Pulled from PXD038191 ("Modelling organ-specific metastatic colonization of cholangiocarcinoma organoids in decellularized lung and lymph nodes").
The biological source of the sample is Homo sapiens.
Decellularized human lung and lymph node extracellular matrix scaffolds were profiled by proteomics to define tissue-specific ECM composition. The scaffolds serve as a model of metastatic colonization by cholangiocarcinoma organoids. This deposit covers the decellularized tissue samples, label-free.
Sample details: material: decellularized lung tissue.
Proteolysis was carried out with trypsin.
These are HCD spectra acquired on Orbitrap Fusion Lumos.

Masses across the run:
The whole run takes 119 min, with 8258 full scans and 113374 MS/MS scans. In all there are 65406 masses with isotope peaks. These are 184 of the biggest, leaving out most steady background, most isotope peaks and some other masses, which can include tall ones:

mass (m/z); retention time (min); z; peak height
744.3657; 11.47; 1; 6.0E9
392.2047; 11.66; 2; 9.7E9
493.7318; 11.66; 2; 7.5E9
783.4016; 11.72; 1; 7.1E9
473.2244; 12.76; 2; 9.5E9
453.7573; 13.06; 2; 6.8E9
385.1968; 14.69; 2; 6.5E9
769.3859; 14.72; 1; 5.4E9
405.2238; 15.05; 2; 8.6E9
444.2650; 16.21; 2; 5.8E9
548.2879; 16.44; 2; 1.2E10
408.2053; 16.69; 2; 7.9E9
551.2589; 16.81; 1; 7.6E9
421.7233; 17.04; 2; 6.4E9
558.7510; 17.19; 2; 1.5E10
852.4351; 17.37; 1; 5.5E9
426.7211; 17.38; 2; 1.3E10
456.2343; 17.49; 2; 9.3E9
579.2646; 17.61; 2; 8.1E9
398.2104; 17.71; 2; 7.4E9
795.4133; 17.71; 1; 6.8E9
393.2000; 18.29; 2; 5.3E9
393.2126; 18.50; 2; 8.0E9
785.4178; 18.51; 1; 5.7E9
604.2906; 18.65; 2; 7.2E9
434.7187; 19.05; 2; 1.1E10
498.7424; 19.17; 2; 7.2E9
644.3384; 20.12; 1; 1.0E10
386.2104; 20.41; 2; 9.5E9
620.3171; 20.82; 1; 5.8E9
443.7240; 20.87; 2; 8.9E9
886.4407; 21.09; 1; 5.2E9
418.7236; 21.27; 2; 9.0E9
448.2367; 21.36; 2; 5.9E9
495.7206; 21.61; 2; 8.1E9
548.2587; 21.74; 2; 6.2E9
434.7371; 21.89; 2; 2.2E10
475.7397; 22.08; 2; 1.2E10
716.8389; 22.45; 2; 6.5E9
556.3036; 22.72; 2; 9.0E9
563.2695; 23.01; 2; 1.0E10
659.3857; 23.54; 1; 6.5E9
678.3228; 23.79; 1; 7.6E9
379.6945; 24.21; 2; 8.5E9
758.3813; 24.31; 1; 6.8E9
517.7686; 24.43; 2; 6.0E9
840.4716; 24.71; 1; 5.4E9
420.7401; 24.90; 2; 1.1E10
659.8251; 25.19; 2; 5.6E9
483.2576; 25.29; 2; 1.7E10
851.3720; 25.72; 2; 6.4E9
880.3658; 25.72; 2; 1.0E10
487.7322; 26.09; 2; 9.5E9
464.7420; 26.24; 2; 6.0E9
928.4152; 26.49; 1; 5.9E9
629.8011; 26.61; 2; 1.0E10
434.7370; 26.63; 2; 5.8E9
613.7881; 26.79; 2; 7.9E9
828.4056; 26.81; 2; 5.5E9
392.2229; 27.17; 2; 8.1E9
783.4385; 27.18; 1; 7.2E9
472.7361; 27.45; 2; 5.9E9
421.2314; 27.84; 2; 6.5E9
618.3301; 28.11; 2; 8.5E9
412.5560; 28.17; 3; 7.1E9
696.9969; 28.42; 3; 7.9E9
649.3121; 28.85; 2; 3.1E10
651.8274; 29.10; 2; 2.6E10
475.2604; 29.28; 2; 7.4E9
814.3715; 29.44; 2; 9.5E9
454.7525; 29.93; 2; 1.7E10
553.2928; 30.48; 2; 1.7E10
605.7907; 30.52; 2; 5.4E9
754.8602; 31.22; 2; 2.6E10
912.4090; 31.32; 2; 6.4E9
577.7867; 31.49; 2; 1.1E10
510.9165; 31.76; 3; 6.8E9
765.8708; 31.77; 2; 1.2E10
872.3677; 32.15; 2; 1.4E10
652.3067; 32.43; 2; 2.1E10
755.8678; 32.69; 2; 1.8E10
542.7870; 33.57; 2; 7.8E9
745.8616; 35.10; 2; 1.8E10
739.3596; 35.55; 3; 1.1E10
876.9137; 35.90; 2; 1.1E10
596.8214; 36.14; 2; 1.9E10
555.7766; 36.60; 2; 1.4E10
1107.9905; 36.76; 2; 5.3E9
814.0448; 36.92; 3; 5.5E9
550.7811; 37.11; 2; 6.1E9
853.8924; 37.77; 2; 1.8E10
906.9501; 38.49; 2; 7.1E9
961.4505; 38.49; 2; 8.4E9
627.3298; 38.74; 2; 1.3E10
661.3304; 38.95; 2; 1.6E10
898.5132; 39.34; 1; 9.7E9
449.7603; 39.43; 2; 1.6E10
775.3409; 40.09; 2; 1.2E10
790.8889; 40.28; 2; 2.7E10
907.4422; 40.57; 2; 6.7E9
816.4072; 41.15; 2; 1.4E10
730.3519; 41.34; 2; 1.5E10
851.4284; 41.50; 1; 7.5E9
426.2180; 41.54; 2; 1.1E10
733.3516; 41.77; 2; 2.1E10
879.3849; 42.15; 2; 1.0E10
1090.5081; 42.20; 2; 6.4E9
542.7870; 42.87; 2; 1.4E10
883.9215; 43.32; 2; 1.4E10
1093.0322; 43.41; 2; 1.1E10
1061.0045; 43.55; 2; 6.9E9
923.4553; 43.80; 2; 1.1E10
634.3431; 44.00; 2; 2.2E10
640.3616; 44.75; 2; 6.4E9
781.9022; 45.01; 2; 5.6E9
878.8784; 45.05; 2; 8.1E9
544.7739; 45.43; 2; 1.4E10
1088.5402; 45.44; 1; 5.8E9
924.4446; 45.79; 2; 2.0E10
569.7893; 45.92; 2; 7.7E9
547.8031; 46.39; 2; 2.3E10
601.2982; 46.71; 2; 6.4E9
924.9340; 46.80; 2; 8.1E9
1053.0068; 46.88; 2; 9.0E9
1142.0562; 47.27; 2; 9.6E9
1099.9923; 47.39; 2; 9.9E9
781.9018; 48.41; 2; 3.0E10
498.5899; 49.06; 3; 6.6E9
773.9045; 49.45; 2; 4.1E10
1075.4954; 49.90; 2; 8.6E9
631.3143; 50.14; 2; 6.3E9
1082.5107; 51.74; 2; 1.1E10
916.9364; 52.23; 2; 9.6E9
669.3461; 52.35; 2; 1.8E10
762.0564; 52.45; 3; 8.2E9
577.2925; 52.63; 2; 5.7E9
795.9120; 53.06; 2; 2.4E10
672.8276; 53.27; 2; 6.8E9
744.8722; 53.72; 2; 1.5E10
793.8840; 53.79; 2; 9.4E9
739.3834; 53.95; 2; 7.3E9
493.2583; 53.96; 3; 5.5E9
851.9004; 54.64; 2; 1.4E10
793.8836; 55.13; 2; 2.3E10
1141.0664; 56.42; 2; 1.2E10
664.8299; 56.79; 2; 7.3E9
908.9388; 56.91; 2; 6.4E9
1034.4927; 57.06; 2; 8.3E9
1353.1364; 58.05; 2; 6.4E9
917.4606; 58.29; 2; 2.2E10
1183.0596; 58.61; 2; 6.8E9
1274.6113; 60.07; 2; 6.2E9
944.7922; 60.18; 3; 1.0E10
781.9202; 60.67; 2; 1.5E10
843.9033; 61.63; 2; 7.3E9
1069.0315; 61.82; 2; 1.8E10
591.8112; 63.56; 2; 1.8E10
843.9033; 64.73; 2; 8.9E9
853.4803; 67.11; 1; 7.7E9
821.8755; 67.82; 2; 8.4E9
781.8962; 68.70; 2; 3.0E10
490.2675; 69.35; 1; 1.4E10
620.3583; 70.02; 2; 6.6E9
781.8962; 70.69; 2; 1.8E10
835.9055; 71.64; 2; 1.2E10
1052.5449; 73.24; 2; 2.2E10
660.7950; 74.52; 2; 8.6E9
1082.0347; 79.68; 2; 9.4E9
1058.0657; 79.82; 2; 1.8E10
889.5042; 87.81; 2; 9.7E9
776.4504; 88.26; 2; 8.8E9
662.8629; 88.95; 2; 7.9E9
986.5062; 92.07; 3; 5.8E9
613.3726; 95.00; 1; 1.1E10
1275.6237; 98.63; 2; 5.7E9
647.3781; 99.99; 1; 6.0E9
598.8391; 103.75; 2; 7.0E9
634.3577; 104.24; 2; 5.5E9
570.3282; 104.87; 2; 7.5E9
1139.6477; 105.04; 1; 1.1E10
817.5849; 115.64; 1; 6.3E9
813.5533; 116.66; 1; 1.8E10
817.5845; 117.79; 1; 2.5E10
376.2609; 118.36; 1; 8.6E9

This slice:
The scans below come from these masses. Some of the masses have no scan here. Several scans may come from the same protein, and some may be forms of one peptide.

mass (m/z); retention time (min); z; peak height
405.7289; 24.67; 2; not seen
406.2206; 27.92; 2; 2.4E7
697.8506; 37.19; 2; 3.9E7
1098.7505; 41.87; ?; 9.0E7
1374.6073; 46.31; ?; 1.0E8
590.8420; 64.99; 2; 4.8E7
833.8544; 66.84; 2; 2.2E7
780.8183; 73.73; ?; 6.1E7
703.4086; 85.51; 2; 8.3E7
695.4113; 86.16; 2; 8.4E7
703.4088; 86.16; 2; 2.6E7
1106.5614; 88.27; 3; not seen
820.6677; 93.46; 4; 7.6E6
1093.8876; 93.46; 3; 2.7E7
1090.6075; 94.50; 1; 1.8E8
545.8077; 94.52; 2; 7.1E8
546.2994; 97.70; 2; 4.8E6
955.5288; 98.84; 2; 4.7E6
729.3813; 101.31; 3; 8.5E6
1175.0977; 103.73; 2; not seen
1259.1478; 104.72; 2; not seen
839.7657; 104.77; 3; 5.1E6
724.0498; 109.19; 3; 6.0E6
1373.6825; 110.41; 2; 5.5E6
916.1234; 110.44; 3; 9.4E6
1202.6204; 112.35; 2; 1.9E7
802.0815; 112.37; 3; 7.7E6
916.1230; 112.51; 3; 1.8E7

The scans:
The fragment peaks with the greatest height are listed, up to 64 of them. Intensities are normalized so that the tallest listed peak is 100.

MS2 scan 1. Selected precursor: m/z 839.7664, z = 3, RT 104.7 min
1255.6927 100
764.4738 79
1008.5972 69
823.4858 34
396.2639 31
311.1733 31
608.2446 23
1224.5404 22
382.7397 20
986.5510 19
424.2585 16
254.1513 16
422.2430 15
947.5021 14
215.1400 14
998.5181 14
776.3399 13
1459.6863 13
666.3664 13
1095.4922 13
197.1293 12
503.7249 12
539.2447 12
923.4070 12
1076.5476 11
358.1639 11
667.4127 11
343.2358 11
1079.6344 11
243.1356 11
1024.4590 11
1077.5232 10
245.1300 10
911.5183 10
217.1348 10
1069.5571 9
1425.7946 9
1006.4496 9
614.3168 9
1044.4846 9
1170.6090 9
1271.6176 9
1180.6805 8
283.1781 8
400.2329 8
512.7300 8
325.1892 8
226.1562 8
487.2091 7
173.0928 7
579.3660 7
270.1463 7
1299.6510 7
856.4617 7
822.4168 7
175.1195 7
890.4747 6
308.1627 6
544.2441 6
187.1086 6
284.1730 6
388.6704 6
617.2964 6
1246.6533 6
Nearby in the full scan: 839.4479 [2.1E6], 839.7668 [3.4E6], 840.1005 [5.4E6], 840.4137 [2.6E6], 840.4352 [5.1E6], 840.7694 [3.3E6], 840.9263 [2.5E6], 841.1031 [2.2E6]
Suggested sequence: PAYEM(+15.99)PAFTAELTAPFPPVGAPVK (fair, 75%) or P(+15.99)AYEMPAFTAELTAPFPPVGAPVK (speculative, 25%)
Assigned peaks under the best match: y3 +PVK (343.2358) | y7 (667.4127) | y8 +P (764.4738) | y8^2 (382.7397) | y10 +PF (1008.5972) | y11 +A (1079.6344) | y12 +T (1180.6805) | b5 (608.2446) | b7 +PA (776.3399) | b8 +F (923.4070) | b9 +T (1024.4590) | b10 +A (1095.4922) | b11 +E (1224.5404) | y4-H2O (396.2639) | b5-CH4SO (544.2441) | b9-H2O (1006.4496) | int PVG (254.1513) | int TAP (270.1463) | int PVGA (325.1892) | int PPVGA (422.2430) | int PAFTAE (617.2964)

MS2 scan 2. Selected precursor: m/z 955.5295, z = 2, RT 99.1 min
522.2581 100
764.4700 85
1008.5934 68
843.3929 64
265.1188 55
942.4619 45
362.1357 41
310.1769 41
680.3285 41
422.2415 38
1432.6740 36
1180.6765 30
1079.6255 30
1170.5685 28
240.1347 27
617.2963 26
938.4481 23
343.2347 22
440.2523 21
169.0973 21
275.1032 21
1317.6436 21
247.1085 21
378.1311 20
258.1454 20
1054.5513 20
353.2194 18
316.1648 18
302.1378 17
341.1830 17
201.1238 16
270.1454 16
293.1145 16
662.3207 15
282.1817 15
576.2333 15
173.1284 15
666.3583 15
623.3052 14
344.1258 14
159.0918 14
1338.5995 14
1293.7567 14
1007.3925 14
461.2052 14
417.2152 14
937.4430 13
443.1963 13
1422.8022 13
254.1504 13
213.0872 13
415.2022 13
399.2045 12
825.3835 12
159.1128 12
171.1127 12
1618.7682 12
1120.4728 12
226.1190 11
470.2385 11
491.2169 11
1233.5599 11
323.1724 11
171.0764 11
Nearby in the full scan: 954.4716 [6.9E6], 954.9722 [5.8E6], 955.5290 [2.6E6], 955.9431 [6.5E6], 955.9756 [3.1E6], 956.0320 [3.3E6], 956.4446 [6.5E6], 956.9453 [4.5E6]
Suggested sequence: PAFTAELTAPFPPVGAPVK (firm, 98%)
Assigned peaks: y3 +PVK (343.2347) | y8 (764.4700) | y10 +PF (1008.5934) | y11 +A (1079.6255) | y12 +T (1180.6765) | y13 +L (1293.7567) | y14 +E (1422.8022) | b2 +PA (169.0973) | b3 +F (316.1648) | b4 +T (417.2152) | b6 +AE (617.2963) | b4-H2O (399.2045) | b5-H2O (470.2385) | int GAP (226.1190) | int PVG (254.1504) | int TAP (270.1454) | int TAE (302.1378) | int PPVGA (422.2415)

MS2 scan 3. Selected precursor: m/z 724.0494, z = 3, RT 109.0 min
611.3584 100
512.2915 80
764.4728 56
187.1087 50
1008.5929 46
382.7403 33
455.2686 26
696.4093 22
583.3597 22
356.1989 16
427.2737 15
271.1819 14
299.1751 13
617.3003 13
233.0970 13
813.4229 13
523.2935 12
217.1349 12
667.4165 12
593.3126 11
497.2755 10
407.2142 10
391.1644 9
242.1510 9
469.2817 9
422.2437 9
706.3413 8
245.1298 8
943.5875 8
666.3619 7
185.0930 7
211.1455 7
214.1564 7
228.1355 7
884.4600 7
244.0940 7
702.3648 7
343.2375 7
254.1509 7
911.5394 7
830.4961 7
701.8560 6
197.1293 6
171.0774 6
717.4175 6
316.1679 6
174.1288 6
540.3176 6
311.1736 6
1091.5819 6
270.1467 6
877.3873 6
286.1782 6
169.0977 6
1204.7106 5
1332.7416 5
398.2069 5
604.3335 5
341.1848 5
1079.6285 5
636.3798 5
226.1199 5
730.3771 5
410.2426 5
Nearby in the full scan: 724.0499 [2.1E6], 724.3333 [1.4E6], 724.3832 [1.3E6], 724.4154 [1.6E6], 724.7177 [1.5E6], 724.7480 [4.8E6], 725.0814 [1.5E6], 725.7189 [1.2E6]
Against scan 2, the neutral mass is about 260.08 Da heavier. The peaks in common include scan 2's y3, y8, y10 and y11. Shifted by that mass: that scan's b6 to 877.3873 (b8 here).
Suggested sequence: EMPAFTAELTAPFPPVGAPVK (good, 90%)
Assigned peaks: y3 +PVK (343.2375) | y7 (667.4165) | y8 +P (764.4728) | y8^2 (382.7403) | y9 +F (911.5394) | y10 +P (1008.5929) | y11 +A (1079.6285) | y11^2 (540.3176) | b8 (877.3873) | a2 (233.0970) | int GAP (226.1199) | int VGA (228.1355) | int PVG (254.1509) | int TAP (270.1467) | int LTA (286.1782) | int PAF (316.1679) | int PPVGA (422.2437) | int PAFTAE (617.3003)

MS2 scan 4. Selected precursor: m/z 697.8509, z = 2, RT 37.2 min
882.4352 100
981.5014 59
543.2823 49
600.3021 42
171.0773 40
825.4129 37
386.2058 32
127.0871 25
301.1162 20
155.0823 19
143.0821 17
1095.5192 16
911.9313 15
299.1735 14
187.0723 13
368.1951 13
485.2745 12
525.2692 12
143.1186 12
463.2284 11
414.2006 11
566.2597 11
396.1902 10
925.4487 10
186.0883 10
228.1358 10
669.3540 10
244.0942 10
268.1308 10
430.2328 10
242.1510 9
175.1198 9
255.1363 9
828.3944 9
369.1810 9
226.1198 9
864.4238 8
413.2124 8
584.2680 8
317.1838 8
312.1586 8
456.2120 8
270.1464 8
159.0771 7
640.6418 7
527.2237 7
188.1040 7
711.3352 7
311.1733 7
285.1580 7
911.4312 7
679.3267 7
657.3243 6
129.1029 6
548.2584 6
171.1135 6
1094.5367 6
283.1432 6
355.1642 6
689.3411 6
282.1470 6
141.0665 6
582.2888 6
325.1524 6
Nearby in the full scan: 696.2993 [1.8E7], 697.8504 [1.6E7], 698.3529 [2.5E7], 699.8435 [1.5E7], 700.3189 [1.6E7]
Suggested sequence: GEGGIVGPQGP(+15.99)P(+15.99)GP(+15.99)K (fair, 75%) or something else (speculative, 25%)
Assigned peaks: y3 +GP(+15.99)K (317.1838) | y4 +P(+15.99) (430.2328) | y5 +P(+15.99) (543.2823) | y6 +G (600.3021) | y8 +PQ (825.4129) | y8^2 (413.2124) | y9 +G (882.4352) | y10 +V (981.5014) | b2 +GE (187.0723) | b3 +G (244.0942) | b4 +G (301.1162) | b5 +I (414.2006) | y1-H2O (129.1029) | y2-H2O (242.1510) | y3-H2O (299.1735) | y7-NH3 (711.3352) | b5-H2O (396.1902) | a2 (159.0771) | a5 (386.2058) | p-NH3^2 (689.3411) | int GP-CO (127.0871) | int GP(+15.99)-CO (143.0821) | int GI-CO (143.1186) | int GP (155.0823) | int GP(+15.99) (171.0773) | int GI (171.1135) | int QG (186.0883) | int PQ (226.1198) | int GGI (228.1358) | int GPQ (283.1432) | int PQGP(+15.99)P(+15.99)G (566.2597)

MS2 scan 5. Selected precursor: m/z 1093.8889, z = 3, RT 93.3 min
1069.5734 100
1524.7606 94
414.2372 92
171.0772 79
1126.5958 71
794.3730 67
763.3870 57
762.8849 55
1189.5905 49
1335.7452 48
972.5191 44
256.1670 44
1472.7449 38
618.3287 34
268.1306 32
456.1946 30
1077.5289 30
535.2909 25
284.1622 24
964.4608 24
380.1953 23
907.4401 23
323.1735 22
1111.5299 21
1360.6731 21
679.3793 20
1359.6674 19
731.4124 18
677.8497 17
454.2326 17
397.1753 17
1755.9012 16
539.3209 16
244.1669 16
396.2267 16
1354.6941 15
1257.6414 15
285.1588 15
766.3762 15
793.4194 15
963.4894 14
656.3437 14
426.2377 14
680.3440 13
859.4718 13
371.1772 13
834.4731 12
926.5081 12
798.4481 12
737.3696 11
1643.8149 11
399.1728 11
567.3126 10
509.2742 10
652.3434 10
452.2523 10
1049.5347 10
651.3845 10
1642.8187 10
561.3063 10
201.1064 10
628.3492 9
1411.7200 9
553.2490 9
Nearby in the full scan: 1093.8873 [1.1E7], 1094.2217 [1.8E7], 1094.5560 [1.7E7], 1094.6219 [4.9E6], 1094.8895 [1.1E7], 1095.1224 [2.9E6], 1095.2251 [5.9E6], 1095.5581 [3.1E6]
Suggested sequence: GP(+15.99)IGAPGIGGPP(+15.99)GEP(+15.99)GLP(+15.99)GIP(+15.99)GPMGPP(+15.99)GAIGFP(+15.99)GPK (fair, 75%) or something else (speculative, 25%)
Assigned peaks: y2 +PK (244.1669) | y4 +P(+15.99)G (414.2372) | y5 +F (561.3063) | y6 +G (618.3287) | y7 +I (731.4124) | y9 +GA (859.4718) | y10 +P(+15.99) (972.5191) | y11 +P (1069.5734) | y11^2 (535.2909) | y12 +G (1126.5958) | y13 +M (1257.6414) | y14 +P (1354.6941) | y14^2 (677.8497) | y15 +G (1411.7200) | y16 +P(+15.99) (1524.7606) | y16^2 (762.8849) | b2 +GP(+15.99) (171.0772) | b3 +I (284.1622) | b6 +GAP (509.2742) | b8 +GI (679.3793) | b10 +GG (793.4194) | b14 (1189.5905) | b16 +P(+15.99)G (1359.6674) | b17 +L (1472.7449) | b19 +P(+15.99)G (1642.8187) | b20 +I (1755.9012) | y4-H2O (396.2267) | b4-H2O (323.1735) | a3 (256.1670) | a8 (651.3845) | int GPP(+15.99) (268.1306) | int GIGG (285.1588) | int PP(+15.99)GE (397.1753) | int P(+15.99)GPM (399.1728) | int P(+15.99)IGAP (452.2523) | int P(+15.99)GLP(+15.99)G (454.2326) | int P(+15.99)GPMG (456.1946) | int P(+15.99)GPMGP (553.2490) | y16^2 iso1 (763.3870) | b16 iso1 (1360.6731) | b19 iso1 (1643.8149)

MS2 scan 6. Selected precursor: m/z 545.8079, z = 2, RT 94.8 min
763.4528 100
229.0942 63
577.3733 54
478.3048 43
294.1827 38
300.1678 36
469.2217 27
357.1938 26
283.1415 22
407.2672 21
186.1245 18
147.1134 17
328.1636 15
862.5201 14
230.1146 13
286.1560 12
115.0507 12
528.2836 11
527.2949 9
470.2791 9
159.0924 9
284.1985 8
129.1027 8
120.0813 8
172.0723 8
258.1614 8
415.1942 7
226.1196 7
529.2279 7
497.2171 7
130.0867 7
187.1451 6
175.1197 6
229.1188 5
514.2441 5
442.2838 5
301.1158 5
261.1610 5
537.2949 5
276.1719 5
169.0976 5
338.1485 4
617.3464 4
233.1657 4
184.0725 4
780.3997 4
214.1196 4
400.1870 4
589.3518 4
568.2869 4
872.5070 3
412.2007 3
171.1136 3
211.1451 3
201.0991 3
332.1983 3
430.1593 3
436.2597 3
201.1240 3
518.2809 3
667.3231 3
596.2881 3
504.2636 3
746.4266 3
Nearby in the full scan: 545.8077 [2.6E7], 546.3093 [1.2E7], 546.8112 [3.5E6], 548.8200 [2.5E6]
Suggested sequence: GGNVWVALFK (firm, 99%)
Assigned peaks: y1 +K (147.1134) | y2 +F (294.1827) | y3 +L (407.2672) | y4 +A (478.3048) | y5 +V (577.3733) | y6 +W (763.4528) | y7 +V (862.5201) | b2 +GG (115.0507) | b3 +N (229.0942) | b4 +V (328.1636) | b5 +W (514.2441) | y1-H2O (129.1027) | y1-NH3 (130.0867) | y2-H2O (276.1719) | y6-NH3 (746.4266) | b5-NH3 (497.2171) | b6-NH3 (596.2881) | b7-NH3 (667.3231) | a3 (201.0991) | a4 (300.1678) | p-NH3^2 (537.2949) | int VA (171.1136) | int GN (172.0723) | int NV-CO (186.1245) | int NV (214.1196) | int LF-CO (233.1657) | int VW-CO (258.1614) | int LF (261.1610) | int VAL (284.1985) | int VW (286.1560) | int ALF (332.1983) | int WVA (357.1938) | int WVAL (470.2791) | imm F (120.0813) | imm W (159.0924)

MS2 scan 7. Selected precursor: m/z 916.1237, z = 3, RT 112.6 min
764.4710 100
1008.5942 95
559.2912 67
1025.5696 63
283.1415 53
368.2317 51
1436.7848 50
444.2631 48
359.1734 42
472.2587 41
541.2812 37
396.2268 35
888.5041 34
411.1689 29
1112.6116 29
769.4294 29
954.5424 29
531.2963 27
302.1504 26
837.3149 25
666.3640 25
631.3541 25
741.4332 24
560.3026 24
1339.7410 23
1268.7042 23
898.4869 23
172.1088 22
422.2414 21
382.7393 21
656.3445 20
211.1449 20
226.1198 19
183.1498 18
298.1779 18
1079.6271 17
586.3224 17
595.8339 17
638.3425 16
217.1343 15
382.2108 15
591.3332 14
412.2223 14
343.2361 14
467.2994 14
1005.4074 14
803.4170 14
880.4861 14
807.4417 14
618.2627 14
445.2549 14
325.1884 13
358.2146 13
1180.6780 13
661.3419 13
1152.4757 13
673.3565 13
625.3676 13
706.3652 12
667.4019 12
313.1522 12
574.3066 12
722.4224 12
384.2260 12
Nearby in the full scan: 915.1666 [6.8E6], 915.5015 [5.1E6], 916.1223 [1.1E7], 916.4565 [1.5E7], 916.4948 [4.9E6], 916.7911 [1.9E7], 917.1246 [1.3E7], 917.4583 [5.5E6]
Against scan 3, this peptide measures about 576.22 Da heavier. Shared peaks include that scan's y3, y8, y8^2, y10 and y11.
Suggested sequence: N(+0.98)GGPAYEM(+15.99)PAFTAELTAPFPPVGAPVK (tentative, 60%) or N(+0.98)GGP(+15.99)AYEMPAFTAELTAPFPPVGAPVK (speculative, 25%) or something else (speculative, 15%)
Assigned peaks under the best match: y3 +PVK (343.2361) | y8 (764.4710) | y8^2 (382.7393) | y10 +PF (1008.5942) | y11 +A (1079.6271) | y12 +T (1180.6780) | b8 (837.3149) | b10 +PA (1005.4074) | b11 +F (1152.4757) | y18-NH3^2 (898.4869) | int GPA (226.1198) | int GGPA (283.1415) | int PVGA (325.1884) | int PPVGA (422.2414)

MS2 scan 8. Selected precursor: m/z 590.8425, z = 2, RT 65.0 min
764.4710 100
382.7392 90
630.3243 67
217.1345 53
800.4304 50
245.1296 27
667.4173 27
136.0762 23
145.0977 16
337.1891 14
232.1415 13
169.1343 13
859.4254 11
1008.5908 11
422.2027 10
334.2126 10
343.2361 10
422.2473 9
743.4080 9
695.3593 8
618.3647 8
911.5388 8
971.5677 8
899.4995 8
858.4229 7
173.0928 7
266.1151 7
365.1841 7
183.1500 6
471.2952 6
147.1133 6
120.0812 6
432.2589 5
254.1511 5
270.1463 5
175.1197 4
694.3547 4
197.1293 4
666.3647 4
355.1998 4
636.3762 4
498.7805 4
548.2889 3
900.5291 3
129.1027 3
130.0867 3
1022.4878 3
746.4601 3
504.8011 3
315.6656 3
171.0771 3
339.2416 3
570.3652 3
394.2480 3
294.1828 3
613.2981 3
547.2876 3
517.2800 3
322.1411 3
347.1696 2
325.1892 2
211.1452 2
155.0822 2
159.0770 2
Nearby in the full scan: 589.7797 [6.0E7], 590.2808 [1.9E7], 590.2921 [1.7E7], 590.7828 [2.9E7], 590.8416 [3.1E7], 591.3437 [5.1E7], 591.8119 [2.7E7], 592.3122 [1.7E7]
Relative to scan 2, the neutral mass is about 729.37 Da lighter. Shared peaks include scan 2's y3, y8 and y10.
Suggested sequence: TAPFPPVGAPVK (firm, 99%)
Assigned peaks: y1 +K (147.1133) | y3 +PV (343.2361) | y5 +GA (471.2952) | y6 +V (570.3652) | y7 +P (667.4173) | y7^2 (334.2126) | y8 +P (764.4710) | y8^2 (382.7392) | y9 +F (911.5388) | y10 +P (1008.5908) | y10^2 (504.8011) | b2 +TA (173.0928) | b3 +P (270.1463) | y1-H2O (129.1027) | y1-NH3 (130.0867) | b2-H2O (155.0822) | a2 (145.0977) | int PV-CO (169.1343) | int PV (197.1293) | int PF-CO (217.1345) | int PF (245.1296) | int PVG (254.1511) | int PPV (294.1828) | int PVGA (325.1892) | imm F (120.0812)

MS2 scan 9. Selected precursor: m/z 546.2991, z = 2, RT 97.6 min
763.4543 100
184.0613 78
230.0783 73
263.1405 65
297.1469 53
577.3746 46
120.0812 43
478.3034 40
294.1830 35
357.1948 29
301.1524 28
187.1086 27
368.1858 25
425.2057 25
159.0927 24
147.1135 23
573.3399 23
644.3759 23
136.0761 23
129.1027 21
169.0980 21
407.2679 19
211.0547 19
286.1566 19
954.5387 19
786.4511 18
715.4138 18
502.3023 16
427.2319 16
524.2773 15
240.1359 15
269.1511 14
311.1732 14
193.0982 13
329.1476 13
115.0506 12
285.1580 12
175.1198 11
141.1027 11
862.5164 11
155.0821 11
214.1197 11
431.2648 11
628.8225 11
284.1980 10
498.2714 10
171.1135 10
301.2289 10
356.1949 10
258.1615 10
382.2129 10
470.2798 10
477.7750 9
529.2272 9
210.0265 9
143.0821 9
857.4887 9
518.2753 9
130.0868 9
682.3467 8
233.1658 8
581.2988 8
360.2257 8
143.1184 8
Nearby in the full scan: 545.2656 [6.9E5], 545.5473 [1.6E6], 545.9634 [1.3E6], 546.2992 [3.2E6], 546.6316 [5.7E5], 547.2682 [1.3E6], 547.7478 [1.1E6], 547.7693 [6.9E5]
Relative to scan 6, the neutral mass is about 0.98 Da heavier. Shared peaks include that scan's b2, y1, y2, y3, y4, y5, y6 and y7. Shifted by that mass: that scan's b3 to 230.0783, b4 to 329.1476.
Suggested sequence: GGN(+0.98)VWVALFK (firm, 98%)
Assigned peaks: y1 +K (147.1135) | y2 +F (294.1830) | y3 +L (407.2679) | y4 +A (478.3034) | y5 +V (577.3746) | y6 +W (763.4543) | y7 +V (862.5164) | b2 +GG (115.0506) | b3 +N(+0.98) (230.0783) | b4 +V (329.1476) | y1-H2O (129.1027) | y1-NH3 (130.0868) | a4 (301.1524) | int VAL (284.1980) | int WVA (357.1948) | int VALF (431.2648) | int WVAL (470.2798) | imm F (120.0812) | imm W (159.0927)

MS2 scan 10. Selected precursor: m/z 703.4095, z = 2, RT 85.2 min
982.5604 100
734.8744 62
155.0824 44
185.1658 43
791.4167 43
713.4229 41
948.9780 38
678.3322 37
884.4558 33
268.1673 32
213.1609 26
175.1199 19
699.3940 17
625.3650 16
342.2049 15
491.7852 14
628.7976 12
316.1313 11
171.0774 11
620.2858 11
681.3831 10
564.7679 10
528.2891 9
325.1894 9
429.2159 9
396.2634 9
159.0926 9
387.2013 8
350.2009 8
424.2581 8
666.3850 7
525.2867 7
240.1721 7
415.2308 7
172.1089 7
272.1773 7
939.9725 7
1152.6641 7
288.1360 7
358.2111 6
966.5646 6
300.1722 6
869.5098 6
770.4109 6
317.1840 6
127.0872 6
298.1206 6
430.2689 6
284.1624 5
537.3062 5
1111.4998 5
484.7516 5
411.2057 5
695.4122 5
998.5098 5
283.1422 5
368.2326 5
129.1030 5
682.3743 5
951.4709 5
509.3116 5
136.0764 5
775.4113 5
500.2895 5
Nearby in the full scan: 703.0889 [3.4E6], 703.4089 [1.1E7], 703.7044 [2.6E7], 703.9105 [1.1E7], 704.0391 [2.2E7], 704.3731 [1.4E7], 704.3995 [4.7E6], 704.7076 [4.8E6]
Suggested sequence: GVPGLP(+15.99)GVP(+15.99)GLLGP(+15.99)K (fair, 75%) or something else (speculative, 25%)
Assigned peaks: y3 +GP(+15.99)K (317.1840) | y4 +L (430.2689) | y7 +P(+15.99)GL (713.4229) | y9 +GV (869.5098) | y10 +P(+15.99) (982.5604) | y10^2 (491.7852) | y12 +GL (1152.6641) | y13^2 +P (625.3650) | b5 (424.2581) | b6 +P(+15.99) (537.3062) | y14-NH3^2 (666.3850) | a2 (129.1030) | a5 (396.2634) | a6 (509.3116) | int PGL (268.1673) | int GLP(+15.99) (284.1624)

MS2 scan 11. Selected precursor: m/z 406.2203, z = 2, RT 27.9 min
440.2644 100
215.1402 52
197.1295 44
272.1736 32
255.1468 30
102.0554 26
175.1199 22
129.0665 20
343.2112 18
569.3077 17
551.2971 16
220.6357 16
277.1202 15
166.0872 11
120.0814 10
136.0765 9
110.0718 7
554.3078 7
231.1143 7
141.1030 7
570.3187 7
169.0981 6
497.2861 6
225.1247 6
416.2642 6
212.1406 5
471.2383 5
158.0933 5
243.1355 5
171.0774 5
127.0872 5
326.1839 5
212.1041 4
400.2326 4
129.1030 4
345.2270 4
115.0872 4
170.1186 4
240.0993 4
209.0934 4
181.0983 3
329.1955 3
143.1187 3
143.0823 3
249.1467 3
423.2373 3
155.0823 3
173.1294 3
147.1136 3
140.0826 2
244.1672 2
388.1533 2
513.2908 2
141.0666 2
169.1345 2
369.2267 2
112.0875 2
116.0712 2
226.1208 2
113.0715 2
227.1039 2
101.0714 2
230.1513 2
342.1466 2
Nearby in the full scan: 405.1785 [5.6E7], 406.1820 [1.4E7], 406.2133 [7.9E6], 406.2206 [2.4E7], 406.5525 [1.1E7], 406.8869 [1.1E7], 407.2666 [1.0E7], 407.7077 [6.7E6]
Suggested sequence: EIQ(+0.98)PAPR (firm, 99%)
Assigned peaks: y1 +R (175.1199) | y2 +P (272.1736) | y3 +A (343.2112) | y4 +P (440.2644) | y4^2 (220.6357) | y5 +Q(+0.98) (569.3077) | b2 +EI (243.1355) | y1-NH3 (158.0933) | y2-NH3 (255.1468) | y3-NH3 (326.1839) | y4-NH3 (423.2373) | b2-H2O (225.1247) | a1 (102.0554) | a2 (215.1402) | int PA-CO (141.1030) | int PA (169.0981) | int Q(+0.98)P (227.1039) | imm R-NH3 (112.0875)

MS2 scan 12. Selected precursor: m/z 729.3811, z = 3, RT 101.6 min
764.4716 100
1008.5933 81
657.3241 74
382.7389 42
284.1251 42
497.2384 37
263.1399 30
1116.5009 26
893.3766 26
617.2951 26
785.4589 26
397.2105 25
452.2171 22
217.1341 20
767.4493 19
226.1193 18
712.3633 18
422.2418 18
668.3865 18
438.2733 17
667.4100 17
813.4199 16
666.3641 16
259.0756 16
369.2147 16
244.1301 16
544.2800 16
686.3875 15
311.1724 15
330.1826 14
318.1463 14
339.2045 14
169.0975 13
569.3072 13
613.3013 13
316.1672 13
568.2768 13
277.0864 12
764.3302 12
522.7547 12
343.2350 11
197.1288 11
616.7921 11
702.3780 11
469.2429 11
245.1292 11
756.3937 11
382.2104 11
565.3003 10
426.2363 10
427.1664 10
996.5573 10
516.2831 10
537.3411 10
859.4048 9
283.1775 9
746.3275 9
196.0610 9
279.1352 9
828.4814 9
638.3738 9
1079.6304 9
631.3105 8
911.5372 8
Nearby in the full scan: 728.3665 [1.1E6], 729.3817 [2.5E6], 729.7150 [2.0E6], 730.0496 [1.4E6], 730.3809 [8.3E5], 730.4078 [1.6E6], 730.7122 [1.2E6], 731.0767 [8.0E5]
Compared with scan 3, the neutral mass is about 16.00 Da heavier. The peaks in common include that scan's y3, y7, y8, y8^2, y9, y10 and y11. Shifted by that mass: scan 3's b8 to 893.3766.
Suggested sequence: EM(+15.99)PAFTAELTAPFPPVGAPVK (good, 90%)
Assigned peaks: y3 +PVK (343.2350) | y7 (667.4100) | y8 +P (764.4716) | y8^2 (382.7389) | y9 +F (911.5372) | y10 +P (1008.5933) | y11 +A (1079.6304) | b2 +EM(+15.99) (277.0864) | b7 (764.3302) | b8 +E (893.3766) | y13-H2O^2 (638.3738) | b2-H2O (259.0756) | b4-H2O (427.1664) | b7-H2O (746.3275) | int GAP (226.1193) | int PAF (316.1672) | int PPVGA (422.2418) | int PAFTAE (617.2951)

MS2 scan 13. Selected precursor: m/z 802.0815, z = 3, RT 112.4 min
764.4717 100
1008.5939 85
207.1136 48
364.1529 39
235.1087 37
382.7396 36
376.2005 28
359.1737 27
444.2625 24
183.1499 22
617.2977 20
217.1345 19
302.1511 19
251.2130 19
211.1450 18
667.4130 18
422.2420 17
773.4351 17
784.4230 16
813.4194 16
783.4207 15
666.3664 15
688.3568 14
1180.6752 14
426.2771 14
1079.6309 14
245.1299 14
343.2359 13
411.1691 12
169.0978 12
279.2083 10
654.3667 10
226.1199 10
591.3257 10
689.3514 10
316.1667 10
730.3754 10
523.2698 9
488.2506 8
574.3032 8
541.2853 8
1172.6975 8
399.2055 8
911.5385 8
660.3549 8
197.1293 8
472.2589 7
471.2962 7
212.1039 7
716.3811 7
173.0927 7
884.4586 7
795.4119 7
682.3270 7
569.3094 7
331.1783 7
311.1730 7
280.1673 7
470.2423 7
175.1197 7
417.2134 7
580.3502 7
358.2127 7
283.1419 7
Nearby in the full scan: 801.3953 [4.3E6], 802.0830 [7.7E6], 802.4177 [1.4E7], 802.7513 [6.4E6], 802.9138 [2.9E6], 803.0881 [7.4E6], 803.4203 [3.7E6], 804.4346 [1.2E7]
Against scan 3, the neutral mass is about 234.10 Da heavier. Shared peaks include scan 3's y3, y7, y8, y8^2, y9, y10 and y11.
Suggested sequence: AYEMPAFTAELTAPFPPVGAPVK (good, 90%)
Assigned peaks: y3 +PVK (343.2359) | y5 +GA (471.2962) | y7 +PV (667.4130) | y8 +P (764.4717) | y8^2 (382.7396) | y9 +F (911.5385) | y10 +P (1008.5939) | y11 +A (1079.6309) | y12 +T (1180.6752) | b2 +AY (235.1087) | b3 +E (364.1529) | a2 (207.1136) | int PA (169.0978) | int TA (173.0927) | int PV (197.1293) | int PF-CO (217.1345) | int GAP (226.1199) | int PF (245.1299) | int PAF (316.1667) | int PAFT (417.2134) | int PPVGA (422.2420) | int PAFTA (488.2506) | int PAFTAE (617.2977)

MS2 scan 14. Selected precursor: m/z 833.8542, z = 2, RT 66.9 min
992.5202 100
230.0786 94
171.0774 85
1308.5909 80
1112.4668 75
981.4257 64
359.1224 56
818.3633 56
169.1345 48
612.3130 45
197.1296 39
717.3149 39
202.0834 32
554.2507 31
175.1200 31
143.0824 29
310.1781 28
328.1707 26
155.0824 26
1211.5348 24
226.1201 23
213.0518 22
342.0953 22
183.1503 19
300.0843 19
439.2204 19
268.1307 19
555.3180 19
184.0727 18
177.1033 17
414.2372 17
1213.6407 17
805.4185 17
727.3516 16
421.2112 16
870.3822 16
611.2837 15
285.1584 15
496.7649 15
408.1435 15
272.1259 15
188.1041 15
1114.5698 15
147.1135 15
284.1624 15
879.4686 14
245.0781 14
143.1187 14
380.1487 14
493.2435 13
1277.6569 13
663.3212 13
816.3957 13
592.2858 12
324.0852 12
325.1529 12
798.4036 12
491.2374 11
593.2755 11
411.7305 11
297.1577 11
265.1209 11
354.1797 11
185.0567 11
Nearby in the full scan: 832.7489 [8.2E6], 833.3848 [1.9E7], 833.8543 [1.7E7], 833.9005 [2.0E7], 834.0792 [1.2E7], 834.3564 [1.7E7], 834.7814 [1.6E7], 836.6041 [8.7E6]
Suggested sequence: N(+0.98)NEPVMYTYDEYK (tentative, 55%) or NN(+0.98)EPVMYTYDEYK (tentative, 45%)
Assigned peaks under the best match: y1 +K (147.1135) | y2 +Y (310.1781) | y3 +E (439.2204) | y4 +D (554.2507) | y5 +Y (717.3149) | y6 +T (818.3633) | y7 +Y (981.4257) | y8 +M (1112.4668) | y9 +V (1211.5348) | y10 +P (1308.5909) | b2 +N(+0.98)N (230.0786) | b3 +E (359.1224) | y3-H2O (421.2112) | b2-NH3 (213.0518) | b3-NH3 (342.0953) | a2 (202.0834) | int PV-CO (169.1345) | int PV (197.1296) | int DE (245.0781) | int YT (265.1209) | int PVM (328.1707) | int TYD (380.1487) | int YDE (408.1435) | int PVMY (491.2374) | int PVMYT (592.2858)

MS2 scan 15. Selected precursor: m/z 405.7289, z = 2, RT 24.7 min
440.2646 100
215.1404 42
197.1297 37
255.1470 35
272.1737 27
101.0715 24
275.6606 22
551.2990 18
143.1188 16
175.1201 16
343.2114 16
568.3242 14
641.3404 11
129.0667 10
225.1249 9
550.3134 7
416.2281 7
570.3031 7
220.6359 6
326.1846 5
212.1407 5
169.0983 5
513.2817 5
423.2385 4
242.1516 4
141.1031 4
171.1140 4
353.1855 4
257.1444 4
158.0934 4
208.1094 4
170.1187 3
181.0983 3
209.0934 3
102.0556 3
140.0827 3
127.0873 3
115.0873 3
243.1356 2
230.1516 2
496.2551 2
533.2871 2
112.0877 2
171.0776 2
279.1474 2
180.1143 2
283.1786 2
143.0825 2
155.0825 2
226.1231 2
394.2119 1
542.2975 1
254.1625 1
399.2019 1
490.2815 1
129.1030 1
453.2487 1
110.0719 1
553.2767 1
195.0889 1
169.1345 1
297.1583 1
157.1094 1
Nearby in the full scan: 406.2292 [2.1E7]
Relative to scan 11, the neutral mass is about 0.98 Da lighter. The peaks in common include that scan's b2, y1, y2, y3, y4 and y4^2. Shifted by that mass: scan 11's y5 to 568.3242.
Suggested sequence: EIQPAPR (good, 90%)
Assigned peaks: y1 +R (175.1201) | y2 +P (272.1737) | y3 +A (343.2114) | y4 +P (440.2646) | y4^2 (220.6359) | y5 +Q (568.3242) | b2 +EI (243.1356) | y1-H2O (157.1094) | y1-NH3 (158.0934) | y2-H2O (254.1625) | y2-NH3 (255.1470) | y3-NH3 (326.1846) | y4-NH3 (423.2385) | y5-NH3 (551.2990) | b2-H2O (225.1249) | b3-H2O (353.1855) | a1 (102.0556) | a2 (215.1404) | int PA-CO (141.1031) | int PA (169.0983) | int IQ (242.1516) | int QPA (297.1583) | int QPAP (394.2119) | imm Q (101.0715) | imm R-NH3 (112.0877)

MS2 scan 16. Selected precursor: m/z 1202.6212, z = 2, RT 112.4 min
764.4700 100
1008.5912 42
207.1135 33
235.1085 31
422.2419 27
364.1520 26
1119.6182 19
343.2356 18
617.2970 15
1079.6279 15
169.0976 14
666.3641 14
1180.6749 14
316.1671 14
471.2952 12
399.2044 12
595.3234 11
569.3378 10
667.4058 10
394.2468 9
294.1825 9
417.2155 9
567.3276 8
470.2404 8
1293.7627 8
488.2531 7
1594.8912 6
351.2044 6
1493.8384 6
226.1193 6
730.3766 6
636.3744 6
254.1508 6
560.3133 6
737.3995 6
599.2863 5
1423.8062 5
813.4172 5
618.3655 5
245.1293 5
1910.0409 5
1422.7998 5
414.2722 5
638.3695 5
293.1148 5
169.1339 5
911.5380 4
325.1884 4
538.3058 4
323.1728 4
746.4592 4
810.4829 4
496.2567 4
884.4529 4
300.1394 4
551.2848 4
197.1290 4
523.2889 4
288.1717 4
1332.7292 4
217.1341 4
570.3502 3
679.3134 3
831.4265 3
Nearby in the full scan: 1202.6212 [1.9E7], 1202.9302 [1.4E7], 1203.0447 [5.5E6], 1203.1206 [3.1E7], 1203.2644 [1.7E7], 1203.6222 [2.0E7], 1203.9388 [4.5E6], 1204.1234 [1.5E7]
The same neutral mass as scan 13, in a different charge state and at about the same time. The peaks in common include that scan's b3, y3, y5, y8, y9, y10, y11 and y12.
Suggested sequence: AYEMPAFTAELTAPFPPVGAPVK (firm, 99%)
Assigned peaks: y3 +PVK (343.2356) | y4 +A (414.2722) | y5 +G (471.2952) | y8 +PPV (764.4700) | y9 +F (911.5380) | y10 +P (1008.5912) | y11 +A (1079.6279) | y12 +T (1180.6749) | y13 +L (1293.7627) | y14 +E (1422.7998) | y15 +A (1493.8384) | y16 +T (1594.8912) | y19 +PAF (1910.0409) | b2 +AY (235.1085) | b3 +E (364.1520) | a2 (207.1135) | int PA (169.0976) | int PV-CO (169.1339) | int PV (197.1290) | int PF-CO (217.1341) | int GAP (226.1193) | int PF (245.1293) | int PVG (254.1508) | int YE (293.1148) | int PPV (294.1825) | int MPA (300.1394) | int PAF (316.1671) | int PVGA (325.1884) | int PPVG (351.2044) | int PAFT (417.2155) | int PPVGA (422.2419) | int PAFTA (488.2531) | int PFPPV (538.3058) | int PFPPVG (595.3234) | int PAFTAE (617.2970) | y14 iso1 (1423.8062)

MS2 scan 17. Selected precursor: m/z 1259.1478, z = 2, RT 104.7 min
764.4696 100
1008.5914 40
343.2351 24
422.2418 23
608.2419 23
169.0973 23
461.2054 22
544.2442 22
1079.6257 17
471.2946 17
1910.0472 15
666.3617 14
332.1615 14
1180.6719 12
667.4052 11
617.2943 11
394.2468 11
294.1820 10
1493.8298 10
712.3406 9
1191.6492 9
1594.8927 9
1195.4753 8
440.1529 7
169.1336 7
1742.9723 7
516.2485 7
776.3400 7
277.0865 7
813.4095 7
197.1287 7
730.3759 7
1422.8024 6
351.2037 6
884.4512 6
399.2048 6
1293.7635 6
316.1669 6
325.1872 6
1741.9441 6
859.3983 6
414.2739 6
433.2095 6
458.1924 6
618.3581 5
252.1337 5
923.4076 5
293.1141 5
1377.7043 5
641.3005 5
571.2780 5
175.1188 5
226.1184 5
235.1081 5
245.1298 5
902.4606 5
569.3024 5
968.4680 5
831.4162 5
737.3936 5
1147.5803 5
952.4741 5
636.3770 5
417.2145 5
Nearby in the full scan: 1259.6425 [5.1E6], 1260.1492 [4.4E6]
Relative to scan 12, the neutral mass is about 331.16 Da heavier. The peaks in common include scan 12's y3, y8, y10 and y11. Moved by the same mass: scan 12's b2 to 608.2419 (b5 here).
Suggested sequence: PAYEM(+15.99)PAFTAELTAPFPPVGAPVK (firm, 99%)
Assigned peaks: y3 +PVK (343.2351) | y4 +A (414.2739) | y5 +G (471.2946) | y8 +PPV (764.4696) | y10 +PF (1008.5914) | y11 +A (1079.6257) | y12 +T (1180.6719) | y13 +L (1293.7635) | y14 +E (1422.8024) | y15 +A (1493.8298) | y16 +T (1594.8927) | y17 +F (1741.9441) | y19 +PA (1910.0472) | b2 +PA (169.0973) | b3 +Y (332.1615) | b4 +E (461.2054) | b5 +M(+15.99) (608.2419) | b7 +PA (776.3400) | b8 +F (923.4076) | b5-CH4SO (544.2442) | b8-CH4SO (859.3983) | a4 (433.2095) | int PV-CO (169.1336) | int PV (197.1287) | int GAP (226.1184) | int AY (235.1081) | int PF (245.1298) | int EM(+15.99) (277.0865) | int YE (293.1141) | int PPV (294.1820) | int PAF (316.1669) | int PVGA (325.1872) | int PPVG (351.2037) | int PAFT (417.2145) | int PPVGA (422.2418) | int YEM(+15.99) (440.1529) | int PAFTAE (617.2943)

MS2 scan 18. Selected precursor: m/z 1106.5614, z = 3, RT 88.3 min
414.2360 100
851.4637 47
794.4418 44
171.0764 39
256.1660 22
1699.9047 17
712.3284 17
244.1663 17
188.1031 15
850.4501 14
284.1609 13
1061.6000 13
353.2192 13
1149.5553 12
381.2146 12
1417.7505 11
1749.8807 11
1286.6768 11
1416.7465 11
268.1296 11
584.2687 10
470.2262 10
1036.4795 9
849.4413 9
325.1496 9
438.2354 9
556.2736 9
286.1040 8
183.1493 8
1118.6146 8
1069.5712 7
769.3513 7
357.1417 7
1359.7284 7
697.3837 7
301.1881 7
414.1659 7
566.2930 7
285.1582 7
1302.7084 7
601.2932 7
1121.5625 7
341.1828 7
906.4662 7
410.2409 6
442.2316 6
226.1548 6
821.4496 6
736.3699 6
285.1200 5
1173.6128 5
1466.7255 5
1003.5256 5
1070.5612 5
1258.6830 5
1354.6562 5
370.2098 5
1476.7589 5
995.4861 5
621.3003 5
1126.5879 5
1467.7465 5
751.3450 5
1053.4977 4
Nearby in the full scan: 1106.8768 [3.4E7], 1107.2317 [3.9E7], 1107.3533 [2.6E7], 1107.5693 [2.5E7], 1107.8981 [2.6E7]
Suggested sequence: GEP(+15.99)GIP(+15.99)GDQGLQGPP(+15.99)GIP(+15.99)GIGGPSGPIGPP(+15.99)GIP(+15.99)GPK (speculative, 35%) or something else (fair, 65%)
Assigned peaks: y2 +PK (244.1663) | y3 +G (301.1881) | y4 +P(+15.99) (414.2360) | y7 +P(+15.99)GI (697.3837) | y8 +P (794.4418) | y9 +G (851.4637) | y11 +PI (1061.6000) | y12 +G (1118.6146) | y14 +PS (1302.7084) | y15 +G (1359.7284) | y16 +G (1416.7465) | y19 +P(+15.99)GI (1699.9047) | y19^2 (850.4501) | b4 (357.1417) | b5 +I (470.2262) | y2-H2O (226.1548) | y3-NH3 (284.1609) | a5 (442.2316) | int P(+15.99)G (171.0764) | int GPP(+15.99) (268.1296) | int GIGG (285.1582) | int P(+15.99)GD (286.1040) | int GPP(+15.99)G (325.1496) | int GIP(+15.99)G (341.1828) | int PP(+15.99)GI (381.2146) | int P(+15.99)GDQ (414.1659) | int P(+15.99)GDQGL (584.2687) | y16 iso1 (1417.7505)

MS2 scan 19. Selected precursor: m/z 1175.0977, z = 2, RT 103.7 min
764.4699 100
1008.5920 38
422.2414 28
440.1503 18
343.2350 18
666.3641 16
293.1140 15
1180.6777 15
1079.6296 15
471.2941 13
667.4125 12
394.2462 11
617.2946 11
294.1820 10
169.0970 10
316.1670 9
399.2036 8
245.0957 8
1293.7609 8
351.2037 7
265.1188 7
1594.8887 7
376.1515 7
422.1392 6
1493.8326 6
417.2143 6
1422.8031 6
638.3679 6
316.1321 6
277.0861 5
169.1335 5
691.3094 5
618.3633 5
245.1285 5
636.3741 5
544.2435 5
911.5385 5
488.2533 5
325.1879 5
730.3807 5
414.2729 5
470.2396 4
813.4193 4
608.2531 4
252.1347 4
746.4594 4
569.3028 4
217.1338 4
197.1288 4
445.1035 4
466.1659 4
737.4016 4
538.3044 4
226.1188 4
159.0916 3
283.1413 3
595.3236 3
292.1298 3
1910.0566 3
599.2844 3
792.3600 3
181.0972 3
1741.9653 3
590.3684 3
Relative to scan 12, the neutral mass is about 163.06 Da heavier. The peaks in common include that scan's y3, y7, y8, y9, y10 and y11. Shifted by that mass: that scan's b2 to 440.1503 (b3 here).
Suggested sequence: YEM(+15.99)PAFTAELTAPFPPVGAPVK (firm, 99%)
Assigned peaks: y3 +PVK (343.2350) | y4 +A (414.2729) | y5 +G (471.2941) | y7 +PV (667.4125) | y8 +P (764.4699) | y9 +F (911.5385) | y10 +P (1008.5920) | y11 +A (1079.6296) | y12 +T (1180.6777) | y13 +L (1293.7609) | y14 +E (1422.8031) | y15 +A (1493.8326) | y16 +T (1594.8887) | y17 +F (1741.9653) | y19 +PA (1910.0566) | b2 +YE (293.1140) | b3 +M(+15.99) (440.1503) | b3-CH4SO (376.1515) | b3-H2O (422.1392) | b5-CH4SO (544.2435) | b6-CH4SO (691.3094) | b7-CH4SO (792.3600) | a2 (265.1188) | int PA (169.0970) | int PV-CO (169.1335) | int PV (197.1288) | int PF-CO (217.1338) | int GAP (226.1188) | int M(+15.99)P (245.0957) | int PF (245.1285) | int EM(+15.99) (277.0861) | int PPV (294.1820) | int M(+15.99)PA (316.1321) | int PAF (316.1670) | int PVGA (325.1879) | int PPVG (351.2037) | int PAFT (417.2143) | int PPVGA (422.2414) | int PAFTA (488.2533) | int PFPPV (538.3044) | int PFPPVG (595.3236) | int PAFTAE (617.2946)

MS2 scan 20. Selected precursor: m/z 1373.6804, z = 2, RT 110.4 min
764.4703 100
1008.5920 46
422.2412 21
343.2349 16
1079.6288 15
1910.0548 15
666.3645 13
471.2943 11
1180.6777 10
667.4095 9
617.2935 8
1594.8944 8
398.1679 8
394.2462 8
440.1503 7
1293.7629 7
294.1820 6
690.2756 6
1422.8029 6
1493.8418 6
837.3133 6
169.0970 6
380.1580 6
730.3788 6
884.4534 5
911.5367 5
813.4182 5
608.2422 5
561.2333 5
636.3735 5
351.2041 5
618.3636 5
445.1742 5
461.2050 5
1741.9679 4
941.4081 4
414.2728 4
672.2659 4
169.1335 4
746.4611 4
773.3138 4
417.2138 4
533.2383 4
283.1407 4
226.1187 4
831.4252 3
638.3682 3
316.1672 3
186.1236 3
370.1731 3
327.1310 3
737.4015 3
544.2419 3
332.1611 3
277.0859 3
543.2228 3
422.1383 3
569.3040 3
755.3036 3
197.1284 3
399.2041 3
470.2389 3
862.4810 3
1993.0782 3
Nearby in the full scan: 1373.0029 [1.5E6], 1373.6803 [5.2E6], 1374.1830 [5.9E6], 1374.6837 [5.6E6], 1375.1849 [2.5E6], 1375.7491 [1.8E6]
Relative to scan 17, the neutral mass is about 229.07 Da heavier. Recurring here: scan 17's y11, y12, y13, y14, y15, y16, y17 and y19. Moved by the same mass: scan 17's b2 to 398.1679 (b5 here), b3 to 561.2333 (b6 here), b4 to 690.2756 (b7 here), b5 to 837.3133 (b8 here).
Suggested sequence: N(+0.98)GGPAYEM(+15.99)PAFTAELTAPFPPVGAPVK (firm, 98%)
Assigned peaks: y3 +PVK (343.2349) | y4 +A (414.2728) | y5 +G (471.2943) | y8 +PPV (764.4703) | y9 +F (911.5367) | y10 +P (1008.5920) | y11 +A (1079.6288) | y12 +T (1180.6777) | y13 +L (1293.7629) | y14 +E (1422.8029) | y15 +A (1493.8418) | y16 +T (1594.8944) | y17 +F (1741.9679) | y19 +PA (1910.0548) | b4 (327.1310) | b5 +A (398.1679) | b6 +Y (561.2333) | b7 +E (690.2756) | b8 +M(+15.99) (837.3133) | y17-H2O^2 (862.4810) | y20-CH4SO (1993.0782) | b5-H2O (380.1580) | b6-H2O (543.2228) | b7-H2O (672.2659) | b8-CH4SO (773.3138) | b10-CH4SO (941.4081) | a5 (370.1731) | a6 (533.2383) | int PA (169.0970) | int PV-CO (169.1335) | int PV (197.1284) | int GPA (226.1187) | int EM(+15.99) (277.0859) | int GGPA (283.1407) | int PPV (294.1820) | int PAF (316.1672) | int PAY (332.1611) | int PPVG (351.2041) | int PAFT (417.2138) | int YEM(+15.99)-H2O (422.1383) | int PPVGA (422.2412) | int YEM(+15.99) (440.1503) | int EM(+15.99)PA (445.1742) | int PAYE (461.2050) | int PAYEM(+15.99) (608.2422) | int PAFTAE (617.2935)

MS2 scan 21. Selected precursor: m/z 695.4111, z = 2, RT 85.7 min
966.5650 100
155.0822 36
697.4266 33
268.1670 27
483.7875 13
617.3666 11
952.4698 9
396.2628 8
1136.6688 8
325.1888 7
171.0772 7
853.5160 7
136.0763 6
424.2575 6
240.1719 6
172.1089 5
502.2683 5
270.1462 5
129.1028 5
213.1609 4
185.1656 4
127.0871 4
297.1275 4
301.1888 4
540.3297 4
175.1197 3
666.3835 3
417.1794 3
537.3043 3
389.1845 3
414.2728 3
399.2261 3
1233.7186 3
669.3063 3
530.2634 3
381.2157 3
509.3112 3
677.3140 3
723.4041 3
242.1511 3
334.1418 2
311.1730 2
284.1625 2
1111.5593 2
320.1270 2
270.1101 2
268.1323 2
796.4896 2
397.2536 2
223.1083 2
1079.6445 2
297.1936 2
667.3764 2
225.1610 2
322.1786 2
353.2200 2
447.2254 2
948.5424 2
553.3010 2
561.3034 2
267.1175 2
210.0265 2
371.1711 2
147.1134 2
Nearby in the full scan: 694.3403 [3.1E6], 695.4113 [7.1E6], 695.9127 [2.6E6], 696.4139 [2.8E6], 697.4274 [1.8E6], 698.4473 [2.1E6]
Suggested sequence: GVPGLP(+15.99)GVP(+15.99)GLLGPK (fair, 75%) or something else (speculative, 25%)
Assigned peaks: y1 +K (147.1134) | y3 +GP (301.1888) | y4 +L (414.2728) | y7 +P(+15.99)GL (697.4266) | y8 +V (796.4896) | y9 +G (853.5160) | y10 +P(+15.99) (966.5650) | y10^2 (483.7875) | y11 +L (1079.6445) | y11^2 (540.3297) | y12 +G (1136.6688) | y13 +P (1233.7186) | y13^2 (617.3666) | b4 (311.1730) | b5 +L (424.2575) | b6 +P(+15.99) (537.3043) | y3-NH3 (284.1625) | y4-H2O (396.2628) | a2 (129.1028) | a6 (509.3112) | int PG-CO (127.0871) | int PG (155.0822) | int P(+15.99)G (171.0772) | int PGL (268.1670) | int P(+15.99)GV (270.1462) | int PGLP(+15.99) (381.2157) | int P(+15.99)GVP(+15.99)GL (553.3010)

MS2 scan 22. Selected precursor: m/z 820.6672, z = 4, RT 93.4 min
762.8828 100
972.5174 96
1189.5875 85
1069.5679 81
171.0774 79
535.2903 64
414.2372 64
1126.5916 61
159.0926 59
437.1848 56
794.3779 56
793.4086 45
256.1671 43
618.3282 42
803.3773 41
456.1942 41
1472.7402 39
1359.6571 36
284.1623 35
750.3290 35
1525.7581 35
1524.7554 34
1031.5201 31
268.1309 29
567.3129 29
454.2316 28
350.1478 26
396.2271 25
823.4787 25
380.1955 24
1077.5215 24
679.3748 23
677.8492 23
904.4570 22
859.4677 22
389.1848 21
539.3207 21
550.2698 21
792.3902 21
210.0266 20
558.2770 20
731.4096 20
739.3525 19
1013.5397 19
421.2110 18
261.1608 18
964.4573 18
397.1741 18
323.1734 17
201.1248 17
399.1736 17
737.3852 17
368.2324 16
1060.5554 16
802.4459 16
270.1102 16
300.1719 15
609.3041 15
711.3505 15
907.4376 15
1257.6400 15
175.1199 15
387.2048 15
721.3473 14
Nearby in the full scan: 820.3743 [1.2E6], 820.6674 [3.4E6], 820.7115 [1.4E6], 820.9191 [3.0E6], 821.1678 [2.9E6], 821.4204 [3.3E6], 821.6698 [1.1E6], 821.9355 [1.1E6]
Suggested sequence: GP(+15.99)IGAPGIGGPP(+15.99)GEP(+15.99)GLP(+15.99)GIP(+15.99)GPMGPP(+15.99)GAIGFPGP(+15.99)K (fair, 65%) or GP(+15.99)IGAPGIGGPP(+15.99)GEP(+15.99)GLP(+15.99)GIPGPM(+15.99)GPP(+15.99)GAIGFP(+15.99)GPK (speculative, 5%) or something else (speculative, 30%)
Assigned peaks under the best match: y3^2 +GP(+15.99)K (159.0926) | y4 +P (414.2372) | y6 +GF (618.3282) | y7 +I (731.4096) | y8 +A (802.4459) | y9 +G (859.4677) | y10 +P(+15.99) (972.5174) | y11 +P (1069.5679) | y11^2 (535.2903) | y12 +G (1126.5916) | y13 +M (1257.6400) | y14^2 +P (677.8492) | y16 +P(+15.99)G (1524.7554) | y16^2 (762.8828) | y19^2 +P(+15.99)GI (904.4570) | b2 +GP(+15.99) (171.0774) | b3 +I (284.1623) | b8 (679.3748) | b13 (1060.5554) | b14 +E (1189.5875) | b16 +P(+15.99)G (1359.6571) | b17 +L (1472.7402) | y4-H2O (396.2271) | b4-H2O (323.1734) | a3 (256.1671) | int GPP(+15.99) (268.1309) | int PP(+15.99)GE (397.1741) | int P(+15.99)GPM (399.1736) | int P(+15.99)GLP(+15.99)G (454.2316) | int P(+15.99)GPMG (456.1942) | int P(+15.99)GLP(+15.99)GI (567.3129) | y16 iso1 (1525.7581)

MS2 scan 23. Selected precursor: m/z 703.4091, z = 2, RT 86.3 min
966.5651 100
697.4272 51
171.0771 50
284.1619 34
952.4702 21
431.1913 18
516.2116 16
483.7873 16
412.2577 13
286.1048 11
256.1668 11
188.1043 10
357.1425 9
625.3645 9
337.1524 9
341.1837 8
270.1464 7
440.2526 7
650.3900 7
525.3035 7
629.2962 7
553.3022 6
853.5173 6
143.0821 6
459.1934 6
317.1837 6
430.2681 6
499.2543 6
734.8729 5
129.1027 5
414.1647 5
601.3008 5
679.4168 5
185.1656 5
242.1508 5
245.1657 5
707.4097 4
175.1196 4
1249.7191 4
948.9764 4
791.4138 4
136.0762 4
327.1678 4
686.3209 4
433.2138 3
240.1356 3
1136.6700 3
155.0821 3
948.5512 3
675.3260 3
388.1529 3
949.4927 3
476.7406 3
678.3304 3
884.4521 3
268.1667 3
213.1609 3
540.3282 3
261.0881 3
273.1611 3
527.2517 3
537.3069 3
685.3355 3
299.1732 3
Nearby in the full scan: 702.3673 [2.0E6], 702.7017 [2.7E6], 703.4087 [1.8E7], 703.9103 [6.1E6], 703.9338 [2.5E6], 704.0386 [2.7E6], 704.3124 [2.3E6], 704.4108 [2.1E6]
Suggested sequence: GVP(+15.99)GLP(+15.99)GVPGLLGP(+15.99)K (fair, 75%) or something else (speculative, 25%)
Assigned peaks: y3 +GP(+15.99)K (317.1837) | y4 +L (430.2681) | y7 +PGL (697.4272) | y9 +GV (853.5173) | y10 +P(+15.99) (966.5651) | y10^2 (483.7873) | y11^2 +L (540.3282) | y12 +G (1136.6700) | y13 +P(+15.99) (1249.7191) | y13^2 (625.3645) | b3 +GVP(+15.99) (270.1464) | b4 +G (327.1678) | b5 +L (440.2526) | b6 +P(+15.99) (553.3022) | y3-H2O (299.1732) | y4-H2O (412.2577) | a2 (129.1027) | a3 (242.1508) | a6 (525.3035) | int P(+15.99)G-CO (143.0821) | int PG (155.0821) | int P(+15.99)G (171.0771) | int PGL (268.1667) | int P(+15.99)GL (284.1619) | int GLP(+15.99)G (341.1837) | int P(+15.99)GVPGL (537.3069)

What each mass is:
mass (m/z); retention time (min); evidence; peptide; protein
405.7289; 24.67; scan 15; EIQPAPR; COL8A1
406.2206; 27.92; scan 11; EIQ(+0.98)PAPR; COL8A1
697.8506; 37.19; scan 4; GEGGIVGPQGP(+15.99)P(+15.99)GP(+15.99)K (uncertain); COL8A1, if the peptide is right
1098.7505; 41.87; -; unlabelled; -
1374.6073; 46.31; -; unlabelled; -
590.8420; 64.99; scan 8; TAPFPPVGAPVK; COL8A1
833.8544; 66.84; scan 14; N(+0.98)NEPVMYTYDEYK (site uncertain); COL8A1
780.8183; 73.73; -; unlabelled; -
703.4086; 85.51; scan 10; GVPGLP(+15.99)GVP(+15.99)GLLGP(+15.99)K (uncertain); COL8A1, if the peptide is right
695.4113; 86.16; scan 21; GVPGLP(+15.99)GVP(+15.99)GLLGPK (uncertain); COL8A1, if the peptide is right
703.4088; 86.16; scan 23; GVP(+15.99)GLP(+15.99)GVPGLLGP(+15.99)K (uncertain); COL8A1, if the peptide is right
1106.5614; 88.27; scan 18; GEP(+15.99)GIP(+15.99)GDQGLQGPP(+15.99)GIP(+15.99)GIGGPSGPIGPP(+15.99)GIP(+15.99)GPK (only a guess); COL8A1, if the peptide is right
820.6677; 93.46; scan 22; GP(+15.99)IGAPGIGGPP(+15.99)GEP(+15.99)GLP(+15.99)GIP(+15.99)GPMGPP(+15.99)GAIGFPGP(+15.99)K (uncertain); COL8A1, if the peptide is right
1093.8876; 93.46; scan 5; GP(+15.99)IGAPGIGGPP(+15.99)GEP(+15.99)GLP(+15.99)GIP(+15.99)GPMGPP(+15.99)GAIGFP(+15.99)GPK (uncertain); COL8A1, if the peptide is right
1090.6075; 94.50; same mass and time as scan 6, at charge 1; GGNVWVALFK; COL8A1
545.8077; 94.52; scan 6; GGNVWVALFK; COL8A1
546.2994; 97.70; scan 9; GGN(+0.98)VWVALFK; COL8A1
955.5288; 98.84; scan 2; PAFTAELTAPFPPVGAPVK; COL8A1
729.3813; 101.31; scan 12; EM(+15.99)PAFTAELTAPFPPVGAPVK; COL8A1
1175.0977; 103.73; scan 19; YEM(+15.99)PAFTAELTAPFPPVGAPVK; COL8A1
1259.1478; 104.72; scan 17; PAYEM(+15.99)PAFTAELTAPFPPVGAPVK; COL8A1
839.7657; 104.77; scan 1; PAYEM(+15.99)PAFTAELTAPFPPVGAPVK (site uncertain); COL8A1
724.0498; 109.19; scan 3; EMPAFTAELTAPFPPVGAPVK; COL8A1
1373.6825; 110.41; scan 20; N(+0.98)GGPAYEM(+15.99)PAFTAELTAPFPPVGAPVK; COL8A1
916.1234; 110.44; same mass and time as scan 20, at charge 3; N(+0.98)GGPAYEM(+15.99)PAFTAELTAPFPPVGAPVK; COL8A1
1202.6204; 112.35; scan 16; AYEMPAFTAELTAPFPPVGAPVK; COL8A1
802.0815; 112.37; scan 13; AYEMPAFTAELTAPFPPVGAPVK; COL8A1
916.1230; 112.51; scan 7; N(+0.98)GGPAYEM(+15.99)PAFTAELTAPFPPVGAPVK (site uncertain); COL8A1

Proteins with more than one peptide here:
- Scans 1, 2, 3, 6, 7, 8, 9, 11, 12, 13, 14, 15, 16, 17, 19 and 20: 10 peptides of Collagen alpha-1(VIII) chain (COL8A1, P27658). These scans cover residues 92-98, 608-634 and 671-693 of its 744 residues. Scans 4, 5, 10, 18, 21, 22 and 23 may belong here too.